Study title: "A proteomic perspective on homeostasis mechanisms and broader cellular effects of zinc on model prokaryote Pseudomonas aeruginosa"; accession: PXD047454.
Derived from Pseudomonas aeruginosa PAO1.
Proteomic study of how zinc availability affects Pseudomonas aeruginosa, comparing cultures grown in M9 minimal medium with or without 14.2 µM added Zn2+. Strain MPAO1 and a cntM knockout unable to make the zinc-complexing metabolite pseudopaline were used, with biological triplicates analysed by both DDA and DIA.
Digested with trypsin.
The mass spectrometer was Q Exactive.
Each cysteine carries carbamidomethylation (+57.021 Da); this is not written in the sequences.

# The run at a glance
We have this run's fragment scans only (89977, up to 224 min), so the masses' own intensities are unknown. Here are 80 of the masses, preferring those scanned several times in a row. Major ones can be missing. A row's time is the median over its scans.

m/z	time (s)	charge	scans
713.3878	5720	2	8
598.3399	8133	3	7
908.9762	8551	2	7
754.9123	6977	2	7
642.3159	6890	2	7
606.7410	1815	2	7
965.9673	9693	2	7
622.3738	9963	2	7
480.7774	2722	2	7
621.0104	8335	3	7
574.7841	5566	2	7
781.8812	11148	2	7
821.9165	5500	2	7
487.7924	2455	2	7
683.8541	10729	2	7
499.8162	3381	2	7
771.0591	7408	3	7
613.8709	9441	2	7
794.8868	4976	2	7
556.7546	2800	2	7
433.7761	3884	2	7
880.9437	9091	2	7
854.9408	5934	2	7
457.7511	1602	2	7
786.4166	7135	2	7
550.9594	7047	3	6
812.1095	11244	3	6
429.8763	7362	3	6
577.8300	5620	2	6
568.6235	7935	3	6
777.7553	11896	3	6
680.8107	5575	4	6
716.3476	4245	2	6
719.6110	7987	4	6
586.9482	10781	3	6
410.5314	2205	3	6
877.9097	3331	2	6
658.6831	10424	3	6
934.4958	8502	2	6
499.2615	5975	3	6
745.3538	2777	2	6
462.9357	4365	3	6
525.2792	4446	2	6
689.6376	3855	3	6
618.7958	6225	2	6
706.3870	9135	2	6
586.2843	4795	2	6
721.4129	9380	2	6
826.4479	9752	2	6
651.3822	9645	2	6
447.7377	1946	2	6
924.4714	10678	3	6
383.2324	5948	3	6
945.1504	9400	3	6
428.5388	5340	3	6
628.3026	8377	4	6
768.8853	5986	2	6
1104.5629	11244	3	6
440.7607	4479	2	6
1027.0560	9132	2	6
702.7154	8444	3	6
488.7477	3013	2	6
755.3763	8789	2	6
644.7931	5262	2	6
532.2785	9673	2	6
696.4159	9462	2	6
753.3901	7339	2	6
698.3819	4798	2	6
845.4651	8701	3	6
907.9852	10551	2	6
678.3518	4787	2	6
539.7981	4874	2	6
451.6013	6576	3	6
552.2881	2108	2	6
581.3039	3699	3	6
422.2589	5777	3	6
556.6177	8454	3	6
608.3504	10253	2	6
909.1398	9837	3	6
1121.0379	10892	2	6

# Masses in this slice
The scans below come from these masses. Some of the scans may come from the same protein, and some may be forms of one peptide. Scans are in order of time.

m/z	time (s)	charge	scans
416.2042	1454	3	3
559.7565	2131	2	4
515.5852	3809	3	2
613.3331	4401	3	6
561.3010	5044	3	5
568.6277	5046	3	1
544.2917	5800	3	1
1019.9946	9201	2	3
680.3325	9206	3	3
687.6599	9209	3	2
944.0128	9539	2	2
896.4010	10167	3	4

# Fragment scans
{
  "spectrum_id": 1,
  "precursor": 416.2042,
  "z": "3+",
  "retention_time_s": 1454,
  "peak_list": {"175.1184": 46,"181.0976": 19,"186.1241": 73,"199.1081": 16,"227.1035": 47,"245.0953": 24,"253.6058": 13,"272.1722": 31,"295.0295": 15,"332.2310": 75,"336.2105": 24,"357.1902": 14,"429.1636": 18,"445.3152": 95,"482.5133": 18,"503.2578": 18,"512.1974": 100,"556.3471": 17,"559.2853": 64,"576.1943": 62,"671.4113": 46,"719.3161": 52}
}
Assigned peaks: 181.10 (b2-CH4SO); 245.10 (b2); 332.23 (y3); 336.21 (y6^2+); 429.16 (int(PSED)); 445.32 (y4); 512.20 (b5-CH4SO); 556.35 (y5-H2O); 576.19 (b5); 671.41 (y6)
Candidates: {"M(ox)PSEDPELGKK": 0.90}

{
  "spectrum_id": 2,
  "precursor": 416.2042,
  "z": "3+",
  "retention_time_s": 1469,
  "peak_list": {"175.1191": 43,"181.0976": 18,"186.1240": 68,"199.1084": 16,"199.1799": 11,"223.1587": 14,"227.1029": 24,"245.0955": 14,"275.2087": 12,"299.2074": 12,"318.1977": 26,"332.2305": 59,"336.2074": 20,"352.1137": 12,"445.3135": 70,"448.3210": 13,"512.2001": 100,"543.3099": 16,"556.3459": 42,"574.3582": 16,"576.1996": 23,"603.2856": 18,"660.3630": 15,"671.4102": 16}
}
The same precursor as scan 1 and at about the same time. Shared peaks include that scan's b2, b5, y3, y4, y6 and y6^2+.
Assigned peaks: 181.10 (b2-CH4SO); 186.12 (int(GK)); 199.11 (int(PE-CO)); 223.16 (y4^2+); 227.10 (int(PE)); 245.10 (b2); 275.21 (y2); 299.21 (int(LGK)); 332.23 (y3); 336.21 (y6^2+); 445.31 (y4); 512.20 (b5-CH4SO); 556.35 (y5-H2O); 574.36 (y5); 576.20 (b5); 671.41 (y6)
Candidates: {"M(ox)PSEDPELGKK": 0.99}

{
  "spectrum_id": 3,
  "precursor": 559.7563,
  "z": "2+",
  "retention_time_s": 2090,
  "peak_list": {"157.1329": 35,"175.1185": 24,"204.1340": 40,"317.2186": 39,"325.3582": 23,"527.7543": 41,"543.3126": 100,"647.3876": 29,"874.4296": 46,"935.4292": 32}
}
Compared with scan 1, the neutral mass is about 128.09 Da lighter. Shifted by that mass: that scan's y3 to 204.13 (y2 here), y4 to 317.22 (y3 here), y6 to 543.31 (y5 here).
Assigned peaks: 204.13 (y2); 317.22 (y3); 527.75 (precursor-CH4SO^2+); 543.31 (y5); 874.43 (y8)
Candidates: {"M(ox)PSEDPELGK": 0.90}

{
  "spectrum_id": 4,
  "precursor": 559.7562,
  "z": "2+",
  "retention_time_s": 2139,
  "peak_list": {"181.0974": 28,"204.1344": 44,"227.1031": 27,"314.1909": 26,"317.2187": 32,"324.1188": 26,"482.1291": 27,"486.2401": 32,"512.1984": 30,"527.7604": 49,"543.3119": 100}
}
Same precursor as scan 3. The peaks in common include that scan's y2, y3 and y5.
Assigned peaks: 181.10 (b2-CH4SO); 204.13 (y2); 227.10 (int(PE)); 317.22 (y3); 486.24 (y9^2+); 512.20 (b5-CH4SO); 543.31 (y5)
Candidates: {"M(ox)PSEDPELGK": 0.90}

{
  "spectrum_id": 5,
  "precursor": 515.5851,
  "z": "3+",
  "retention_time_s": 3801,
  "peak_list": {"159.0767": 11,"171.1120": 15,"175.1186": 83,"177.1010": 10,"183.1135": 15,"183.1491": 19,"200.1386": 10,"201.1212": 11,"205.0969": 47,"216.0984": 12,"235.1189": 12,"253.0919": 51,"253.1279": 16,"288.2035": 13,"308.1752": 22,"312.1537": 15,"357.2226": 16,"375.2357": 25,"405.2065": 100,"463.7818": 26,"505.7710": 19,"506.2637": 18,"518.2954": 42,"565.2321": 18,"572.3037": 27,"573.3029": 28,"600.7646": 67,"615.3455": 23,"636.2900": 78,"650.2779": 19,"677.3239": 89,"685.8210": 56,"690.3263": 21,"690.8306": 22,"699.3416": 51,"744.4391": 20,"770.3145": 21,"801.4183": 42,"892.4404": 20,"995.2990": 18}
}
Assigned peaks: nothing assigned
Candidates: no confident match

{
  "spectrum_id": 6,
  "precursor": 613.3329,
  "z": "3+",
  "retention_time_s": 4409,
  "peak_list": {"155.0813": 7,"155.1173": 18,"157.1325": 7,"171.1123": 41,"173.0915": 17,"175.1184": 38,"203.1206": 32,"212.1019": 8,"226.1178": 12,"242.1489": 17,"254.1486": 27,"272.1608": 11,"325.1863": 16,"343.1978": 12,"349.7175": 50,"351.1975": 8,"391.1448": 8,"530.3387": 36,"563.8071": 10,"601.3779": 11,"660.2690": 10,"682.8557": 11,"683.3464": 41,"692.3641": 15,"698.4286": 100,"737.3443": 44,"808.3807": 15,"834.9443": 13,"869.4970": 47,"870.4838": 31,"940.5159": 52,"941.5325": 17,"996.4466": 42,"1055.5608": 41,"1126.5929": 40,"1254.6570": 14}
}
Assigned peaks: 155.08 (int(AT-H2O)); 171.11 (b2); 173.09 (int(AT)); 175.12 (y1); 212.10 (int(NP)); 242.15 (int(LQ)); 254.15 (b3-H2O); 272.16 (b3); 325.19 (b4-H2O); 343.20 (b4); 349.72 (y6^2+); 530.34 (y4); 563.81 (y11^2+); 601.38 (y5); 682.86 (y13-H2O^2+); 683.35 (y13-NH3^2+); 698.43 (y6); 869.50 (y8); 940.52 (y9); 1055.56 (y10); 1126.59 (y11); 1254.66 (y12)
Candidates: {"VATALQQADAGNPANLKR": 0.99}

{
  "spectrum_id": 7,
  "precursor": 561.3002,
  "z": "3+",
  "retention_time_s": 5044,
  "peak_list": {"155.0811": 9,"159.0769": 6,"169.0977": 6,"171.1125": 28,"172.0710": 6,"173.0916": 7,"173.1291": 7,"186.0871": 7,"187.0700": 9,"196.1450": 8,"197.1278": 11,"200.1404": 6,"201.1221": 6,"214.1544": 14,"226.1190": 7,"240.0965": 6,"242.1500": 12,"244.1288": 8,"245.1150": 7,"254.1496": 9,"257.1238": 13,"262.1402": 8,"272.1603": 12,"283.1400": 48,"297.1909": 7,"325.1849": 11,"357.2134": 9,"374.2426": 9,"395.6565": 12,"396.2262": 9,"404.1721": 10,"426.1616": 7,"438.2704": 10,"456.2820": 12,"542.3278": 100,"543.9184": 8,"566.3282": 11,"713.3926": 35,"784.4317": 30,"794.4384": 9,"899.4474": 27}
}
Against scan 6, the neutral mass is about 156.10 Da lighter. Recurring here: scan 6's b2 and b3. Shifted by that mass: scan 6's y4 to 374.24 (y3 here), y6 to 542.33 (y5 here), y8 to 713.39 (y7 here), y9 to 784.43 (y8 here), y10 to 899.45 (y9 here).
Assigned peaks: 155.08 (int(AT-H2O)); 159.08 (int(AD-CO)); 169.10 (int(PA)); 171.11 (b2); 172.07 (int(GN)); 173.09 (int(AT)); 186.09 (int(AN)); 187.07 (int(AD)); 214.15 (int(LQ-CO)); 226.12 (int(ATA-H2O)); 242.15 (int(LQ)); 244.13 (int(ATA)); 254.15 (b3-H2O); 257.12 (int(QQ)); 272.16 (b3); 283.14 (int(NPA)); 325.18 (b4-H2O); 357.21 (y3-NH3); 374.24 (y3); 396.23 (int(PANL)); 438.27 (b5-H2O); 456.28 (b5); 542.33 (y5); 566.33 (b6-H2O); 713.39 (y7); 784.43 (y8); 899.45 (y9)
Candidates: {"VATALQQADAGNPANLK": 0.99}

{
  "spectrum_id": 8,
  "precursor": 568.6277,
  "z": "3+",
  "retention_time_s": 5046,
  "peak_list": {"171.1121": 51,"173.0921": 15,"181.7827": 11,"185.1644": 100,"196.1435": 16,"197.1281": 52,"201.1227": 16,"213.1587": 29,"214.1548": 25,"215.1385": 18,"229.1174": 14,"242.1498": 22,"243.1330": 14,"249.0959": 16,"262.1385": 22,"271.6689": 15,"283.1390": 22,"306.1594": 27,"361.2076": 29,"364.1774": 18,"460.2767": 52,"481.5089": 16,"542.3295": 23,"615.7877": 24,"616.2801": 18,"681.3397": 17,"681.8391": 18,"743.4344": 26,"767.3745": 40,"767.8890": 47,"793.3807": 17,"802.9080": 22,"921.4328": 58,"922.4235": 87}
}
Assigned peaks: 171.11 (b2); 271.67 (y5^2+); 283.14 (int(NPA)); 542.33 (y5); 615.79 (y12-H2O^2+); 616.28 (y12-NH3^2+); 681.34 (y13^2+); 681.84 (y13^2+ iso1); 767.37 (y15^2+); 802.91 (y16^2+); 921.43 (y9)
Candidates: {"VATALQQADAGNPANLK with a sodium ion in place of a proton (+21.982 Da) (unlocalised)": 0.40}

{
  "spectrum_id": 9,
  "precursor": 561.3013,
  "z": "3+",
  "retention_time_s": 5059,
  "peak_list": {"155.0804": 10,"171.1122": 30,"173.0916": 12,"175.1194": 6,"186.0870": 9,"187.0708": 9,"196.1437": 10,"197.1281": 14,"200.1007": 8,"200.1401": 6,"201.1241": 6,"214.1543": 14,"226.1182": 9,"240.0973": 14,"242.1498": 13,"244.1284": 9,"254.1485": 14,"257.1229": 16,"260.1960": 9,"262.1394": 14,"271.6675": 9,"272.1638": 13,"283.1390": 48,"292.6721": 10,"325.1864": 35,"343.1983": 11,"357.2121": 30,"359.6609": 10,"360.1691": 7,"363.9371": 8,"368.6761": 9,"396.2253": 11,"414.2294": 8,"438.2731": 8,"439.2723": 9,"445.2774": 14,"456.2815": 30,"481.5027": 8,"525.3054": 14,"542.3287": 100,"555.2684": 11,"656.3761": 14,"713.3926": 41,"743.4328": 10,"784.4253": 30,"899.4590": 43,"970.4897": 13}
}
The same precursor as scan 7 and at about the same time. Recurring here: scan 7's b2, b3, b5, y5, y7, y8 and y9.
Assigned peaks: 155.08 (int(AT-H2O)); 171.11 (b2); 173.09 (int(AT)); 186.09 (int(AN)); 187.07 (int(AD)); 200.10 (int(QA)); 214.15 (int(LQ-CO)); 226.12 (int(ATA-H2O)); 242.15 (int(LQ)); 244.13 (int(ATA)); 254.15 (b3-H2O); 257.12 (int(QQ)); 260.20 (y2); 271.67 (y5^2+); 272.16 (b3); 283.14 (int(NPA)); 325.19 (b4-H2O); 343.20 (b4); 357.21 (y3-NH3); 396.23 (int(PANL)); 438.27 (b5-H2O); 445.28 (y4); 456.28 (b5); 525.31 (y5-NH3); 542.33 (y5); 656.38 (y6); 713.39 (y7); 784.43 (y8); 899.46 (y9); 970.49 (y10)
Candidates: {"VATALQQADAGNPANLK": 0.99}

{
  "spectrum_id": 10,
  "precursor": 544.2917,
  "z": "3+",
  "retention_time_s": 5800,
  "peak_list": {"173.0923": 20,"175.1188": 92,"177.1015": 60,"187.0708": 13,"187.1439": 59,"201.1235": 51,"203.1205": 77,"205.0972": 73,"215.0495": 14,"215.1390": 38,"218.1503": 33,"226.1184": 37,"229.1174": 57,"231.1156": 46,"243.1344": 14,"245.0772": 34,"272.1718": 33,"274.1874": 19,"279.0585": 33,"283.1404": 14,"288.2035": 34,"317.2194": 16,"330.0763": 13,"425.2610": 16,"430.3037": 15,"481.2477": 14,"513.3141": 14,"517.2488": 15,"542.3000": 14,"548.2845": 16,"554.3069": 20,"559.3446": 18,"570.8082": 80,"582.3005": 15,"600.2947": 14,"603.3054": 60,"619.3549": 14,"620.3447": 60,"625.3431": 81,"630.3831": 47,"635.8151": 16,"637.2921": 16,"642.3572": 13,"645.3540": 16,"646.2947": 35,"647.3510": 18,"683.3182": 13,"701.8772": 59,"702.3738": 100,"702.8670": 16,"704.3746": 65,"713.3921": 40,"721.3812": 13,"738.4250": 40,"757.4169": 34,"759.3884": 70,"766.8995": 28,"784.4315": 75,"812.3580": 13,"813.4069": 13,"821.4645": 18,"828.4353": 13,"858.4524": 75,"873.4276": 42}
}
Assigned peaks: 175.12 (y1); 288.20 (y2); 542.30 (y10^2+); 548.28 (b4); 603.31 (y5); 619.35 (a5); 647.35 (b5); 702.37 (y6); 704.37 (b6); 813.41 (y7-NH3)
Candidates: {"RVEYVGPQVGEELR": 0.98}
Looks chimeric with: GFVAAELQPR (2+), giving 205.10 (b2); 272.17 (y2); 513.31 (y4); 642.36 (y5); 713.39 (y6); 784.43 (y7)

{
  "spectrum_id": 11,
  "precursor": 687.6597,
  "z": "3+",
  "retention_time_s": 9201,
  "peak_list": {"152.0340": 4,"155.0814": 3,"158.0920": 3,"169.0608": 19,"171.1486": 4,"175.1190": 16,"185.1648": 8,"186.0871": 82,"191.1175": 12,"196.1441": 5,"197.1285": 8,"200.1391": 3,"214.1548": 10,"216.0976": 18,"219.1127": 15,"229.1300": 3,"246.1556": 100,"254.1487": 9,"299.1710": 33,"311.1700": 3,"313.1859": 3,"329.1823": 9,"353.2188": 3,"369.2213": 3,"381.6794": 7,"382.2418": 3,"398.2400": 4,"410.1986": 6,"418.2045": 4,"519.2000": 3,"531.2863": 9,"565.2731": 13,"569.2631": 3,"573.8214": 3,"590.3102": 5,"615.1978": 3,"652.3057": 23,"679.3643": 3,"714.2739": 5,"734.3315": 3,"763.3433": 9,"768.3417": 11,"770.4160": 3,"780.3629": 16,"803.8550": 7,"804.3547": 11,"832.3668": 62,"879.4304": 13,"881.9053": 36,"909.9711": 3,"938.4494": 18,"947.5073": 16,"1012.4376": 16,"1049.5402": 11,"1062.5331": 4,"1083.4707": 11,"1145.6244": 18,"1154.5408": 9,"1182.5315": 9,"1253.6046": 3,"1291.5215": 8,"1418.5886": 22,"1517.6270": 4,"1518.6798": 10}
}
Assigned peaks: 158.09 (a2); 169.06 (b2-NH3); 175.12 (y1); 186.09 (b2); 216.10 (int(QS)); 229.13 (y2-NH3); 246.16 (y2); 299.17 (b3); 381.68 (y7-H2O^2+); 398.24 (b4); 418.20 (y4); 565.27 (y5); 652.31 (y6); 763.34 (y7-NH3); 768.34 (y14^2+); 780.36 (y7); 803.86 (y15^2+); 804.35 (y15^2+ iso1); 832.37 (y16^2+); 879.43 (y8); 881.91 (y17^2+); 938.45 (y18^2+); 1012.44 (b10); 1049.54 (y10); 1083.47 (b11); 1154.54 (a12); 1182.53 (b12)
Candidates: {"GQLVGAGYEDAVVQSFGDAR with a sodium ion in place of a proton (+21.982 Da) (unlocalised)": 0.90}

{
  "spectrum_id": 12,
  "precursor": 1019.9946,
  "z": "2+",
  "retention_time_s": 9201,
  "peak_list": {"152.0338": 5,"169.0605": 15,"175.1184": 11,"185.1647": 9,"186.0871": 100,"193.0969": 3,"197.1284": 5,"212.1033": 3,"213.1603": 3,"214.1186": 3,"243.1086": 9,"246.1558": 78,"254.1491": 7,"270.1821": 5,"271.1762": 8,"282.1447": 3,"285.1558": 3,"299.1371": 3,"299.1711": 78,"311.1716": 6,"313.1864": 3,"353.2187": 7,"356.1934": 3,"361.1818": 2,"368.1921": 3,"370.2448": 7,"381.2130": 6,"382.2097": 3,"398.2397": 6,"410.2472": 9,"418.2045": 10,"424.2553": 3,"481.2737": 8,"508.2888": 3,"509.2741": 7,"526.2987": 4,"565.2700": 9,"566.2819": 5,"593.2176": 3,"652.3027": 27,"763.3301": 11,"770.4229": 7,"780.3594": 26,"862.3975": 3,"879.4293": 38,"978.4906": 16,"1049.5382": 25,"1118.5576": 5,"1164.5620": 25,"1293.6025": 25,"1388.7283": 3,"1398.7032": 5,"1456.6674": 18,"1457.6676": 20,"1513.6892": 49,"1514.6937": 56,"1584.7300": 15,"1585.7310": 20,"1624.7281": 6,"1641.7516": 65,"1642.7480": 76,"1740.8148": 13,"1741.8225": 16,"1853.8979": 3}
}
Relative to scan 11, the neutral mass is about 21.98 Da lighter. Shared peaks include that scan's y1, y2, y4, y5, y6, y7, y8 and y10.
Assigned peaks: 169.06 (b2-NH3); 175.12 (y1); 185.16 (int(LV-CO)); 186.09 (b2); 213.16 (int(LV)); 246.16 (y2); 270.18 (int(LVG)); 271.18 (a3); 282.14 (b3-NH3); 285.16 (int(VGAG)); 299.17 (b3); 361.18 (y3); 370.24 (a4); 381.21 (b4-NH3); 398.24 (b4); 418.20 (y4); 508.29 (b6-H2O); 509.27 (b6-NH3); 526.30 (b6); 565.27 (y5); 652.30 (y6); 763.33 (y7-NH3); 780.36 (y7); 862.40 (y8-NH3); 879.43 (y8); 978.49 (y9); 1049.54 (y10); 1164.56 (y11); 1293.60 (y12); 1456.67 (y13); 1457.67 (y13 iso1); 1513.69 (y14); 1514.69 (y14 iso1); 1584.73 (y15); 1585.73 (y15 iso1); 1624.73 (y16-NH3); 1641.75 (y16); 1642.75 (y16 iso1); 1740.81 (y17); 1741.82 (y17 iso1); 1853.90 (y18)
Candidates: {"GQLVGAGYEDAVVQSFGDAR": 0.99}

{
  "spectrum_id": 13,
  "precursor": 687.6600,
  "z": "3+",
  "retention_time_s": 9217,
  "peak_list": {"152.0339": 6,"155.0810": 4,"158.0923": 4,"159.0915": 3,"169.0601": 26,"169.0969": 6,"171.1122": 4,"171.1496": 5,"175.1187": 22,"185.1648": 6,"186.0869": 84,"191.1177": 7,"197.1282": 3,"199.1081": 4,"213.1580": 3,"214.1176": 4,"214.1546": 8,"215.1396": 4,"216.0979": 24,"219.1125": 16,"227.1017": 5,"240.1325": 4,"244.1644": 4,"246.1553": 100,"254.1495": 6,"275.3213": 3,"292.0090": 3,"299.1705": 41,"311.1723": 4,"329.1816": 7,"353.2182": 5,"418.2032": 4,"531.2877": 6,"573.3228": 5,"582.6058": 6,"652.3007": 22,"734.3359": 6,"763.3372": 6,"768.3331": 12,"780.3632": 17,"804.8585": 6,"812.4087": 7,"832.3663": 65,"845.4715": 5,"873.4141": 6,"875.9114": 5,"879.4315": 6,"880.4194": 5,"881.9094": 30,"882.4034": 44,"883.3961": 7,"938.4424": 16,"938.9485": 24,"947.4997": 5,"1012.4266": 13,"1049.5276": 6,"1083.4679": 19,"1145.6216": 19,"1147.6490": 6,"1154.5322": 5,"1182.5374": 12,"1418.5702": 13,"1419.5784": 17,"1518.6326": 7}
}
Same precursor as scan 11 and at about the same time. Shared peaks include that scan's y6, y7, y8, y10, y14^2+, y16^2+, y17^2+ and y18^2+.
Assigned peaks: 158.09 (a2); 169.06 (b2-NH3); 171.11 (int(AV)); 175.12 (y1); 185.16 (int(LV-CO)); 186.09 (b2); 213.16 (int(LV)); 216.10 (int(QS)); 246.16 (y2); 299.17 (b3); 418.20 (y4); 652.30 (y6); 763.34 (y7-NH3); 768.33 (y14^2+); 780.36 (y7); 832.37 (y16^2+); 879.43 (y8); 881.91 (y17^2+); 882.40 (y17^2+ iso1); 938.44 (y18^2+); 938.95 (y18^2+ iso1); 1012.43 (b10); 1049.53 (y10); 1083.47 (b11); 1182.54 (b12); 1518.63 (y14-NH3)
Candidates: {"GQLVGAGYEDAVVQSFGDAR and a sodium ion in place of a proton (+21.982 Da), position not fixed by the fragments": 0.90}

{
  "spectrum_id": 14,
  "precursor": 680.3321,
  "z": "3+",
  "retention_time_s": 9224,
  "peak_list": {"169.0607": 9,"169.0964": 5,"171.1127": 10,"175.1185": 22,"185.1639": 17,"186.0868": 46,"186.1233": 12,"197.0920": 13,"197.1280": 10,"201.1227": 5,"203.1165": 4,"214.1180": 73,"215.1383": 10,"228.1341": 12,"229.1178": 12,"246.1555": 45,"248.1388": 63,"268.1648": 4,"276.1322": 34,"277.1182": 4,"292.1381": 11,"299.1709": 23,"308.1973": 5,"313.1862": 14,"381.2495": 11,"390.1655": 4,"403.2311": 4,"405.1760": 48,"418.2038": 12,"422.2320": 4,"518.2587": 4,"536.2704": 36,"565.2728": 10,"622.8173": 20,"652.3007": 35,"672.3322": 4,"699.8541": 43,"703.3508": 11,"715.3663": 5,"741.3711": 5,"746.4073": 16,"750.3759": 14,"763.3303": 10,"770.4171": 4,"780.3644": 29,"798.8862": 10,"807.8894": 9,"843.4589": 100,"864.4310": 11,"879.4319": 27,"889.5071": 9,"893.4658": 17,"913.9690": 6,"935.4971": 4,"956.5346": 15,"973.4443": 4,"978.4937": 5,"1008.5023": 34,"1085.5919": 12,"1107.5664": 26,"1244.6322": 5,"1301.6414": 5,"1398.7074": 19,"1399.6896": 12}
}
The same neutral mass as scan 12, in a different charge state and at about the same time. Shared peaks include scan 12's y1, y2, y4, y5, y6, y7, y8 and y9.
Assigned peaks: 169.06 (b2-NH3); 175.12 (y1); 186.09 (b2); 228.13 (int(VGA)); 246.16 (y2); 299.17 (b3); 418.20 (y4); 565.27 (y5); 652.30 (y6); 763.33 (y7-NH3); 780.36 (y7); 879.43 (y8); 978.49 (y9)
Candidates: {"GQLVGAGYEDAVVQSFGDAR": 0.99}
Looks chimeric with: VNVIDTPGHVDFTIEVER (3+), giving 214.12 (b2); 313.19 (b3); 403.23 (y3); 746.41 (y6); 893.47 (y7); 1008.50 (y8); 1107.57 (y9); 1244.63 (y10); 1301.64 (y11); 1398.71 (y12)

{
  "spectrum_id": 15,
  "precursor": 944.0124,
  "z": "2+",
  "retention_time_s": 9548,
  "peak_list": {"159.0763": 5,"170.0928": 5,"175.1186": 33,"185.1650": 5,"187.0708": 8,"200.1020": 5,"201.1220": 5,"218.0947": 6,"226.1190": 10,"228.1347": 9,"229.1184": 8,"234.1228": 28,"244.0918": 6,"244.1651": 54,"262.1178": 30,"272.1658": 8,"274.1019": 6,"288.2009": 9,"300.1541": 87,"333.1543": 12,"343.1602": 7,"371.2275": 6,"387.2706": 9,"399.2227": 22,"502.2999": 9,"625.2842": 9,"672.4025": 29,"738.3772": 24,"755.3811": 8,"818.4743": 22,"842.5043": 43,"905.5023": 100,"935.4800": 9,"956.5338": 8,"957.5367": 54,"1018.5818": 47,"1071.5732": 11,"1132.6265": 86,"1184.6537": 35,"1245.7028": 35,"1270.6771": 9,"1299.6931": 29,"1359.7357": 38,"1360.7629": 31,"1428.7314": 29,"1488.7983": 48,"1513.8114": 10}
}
Assigned peaks: 159.08 (a2); 175.12 (y1); 187.07 (b2); 201.12 (int(IS)); 228.13 (int(NL)); 229.12 (int(DL)); 244.09 (int(EN)); 288.20 (y2); 300.15 (b3); 343.16 (int(VEN)); 371.23 (a4); 399.22 (b4); 625.28 (b6-NH3); 755.38 (b7); 818.47 (y7); 905.50 (y8); 1018.58 (y9); 1132.63 (y10); 1245.70 (y11); 1359.74 (y12); 1488.80 (y13)
Candidates: {"ADLVENLNISTSQTLLR": 0.99}

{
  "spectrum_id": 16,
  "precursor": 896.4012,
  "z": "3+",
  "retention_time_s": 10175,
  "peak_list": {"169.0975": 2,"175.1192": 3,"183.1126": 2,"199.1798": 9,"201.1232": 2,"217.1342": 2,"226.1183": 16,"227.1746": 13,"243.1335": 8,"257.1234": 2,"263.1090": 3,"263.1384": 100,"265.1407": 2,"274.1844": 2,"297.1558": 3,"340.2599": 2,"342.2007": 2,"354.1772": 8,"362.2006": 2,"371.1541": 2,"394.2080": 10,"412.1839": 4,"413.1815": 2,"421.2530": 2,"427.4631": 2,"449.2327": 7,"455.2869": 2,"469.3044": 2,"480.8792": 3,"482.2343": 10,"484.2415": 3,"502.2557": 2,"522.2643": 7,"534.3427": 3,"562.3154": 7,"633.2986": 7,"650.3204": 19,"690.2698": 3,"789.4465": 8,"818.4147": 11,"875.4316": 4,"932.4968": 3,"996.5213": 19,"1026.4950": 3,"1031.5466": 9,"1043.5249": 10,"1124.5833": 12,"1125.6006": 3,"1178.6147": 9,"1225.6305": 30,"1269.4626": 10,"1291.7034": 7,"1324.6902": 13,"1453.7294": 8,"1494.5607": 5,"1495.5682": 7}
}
Assigned peaks: nothing assigned
Candidates: none found

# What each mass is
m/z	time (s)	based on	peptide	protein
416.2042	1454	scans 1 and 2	M(ox)PSEDPELGKK	secF
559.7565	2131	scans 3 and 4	M(ox)PSEDPELGK	secF
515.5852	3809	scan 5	unknown	-
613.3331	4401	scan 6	VATALQQADAGNPANLKR	secF
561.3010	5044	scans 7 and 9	VATALQQADAGNPANLK	secF
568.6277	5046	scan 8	VATALQQADAGNPANLK and a sodium ion in place of a proton (+21.982 Da), position not fixed by the fragments (only a guess)	secF, if the peptide is right
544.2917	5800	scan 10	RVEYVGPQVGEELR	secF
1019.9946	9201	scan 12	GQLVGAGYEDAVVQSFGDAR	secF
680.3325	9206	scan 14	GQLVGAGYEDAVVQSFGDAR	secF
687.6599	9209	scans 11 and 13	GQLVGAGYEDAVVQSFGDAR with a sodium ion in place of a proton (+21.982 Da); the site is not settled	secF
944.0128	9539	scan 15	ADLVENLNISTSQTLLR	secF
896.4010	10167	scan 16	unknown	-

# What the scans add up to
- Scans 1, 2, 3, 4, 6, 7, 9, 10, 11, 12, 13, 14 and 15: 7 peptides of Protein translocase subunit SecF (secF, Q9HXI2). These scans cover residues 64-83, 89-130 and 218-234 of its 306 residues. Scan 8 may belong here too.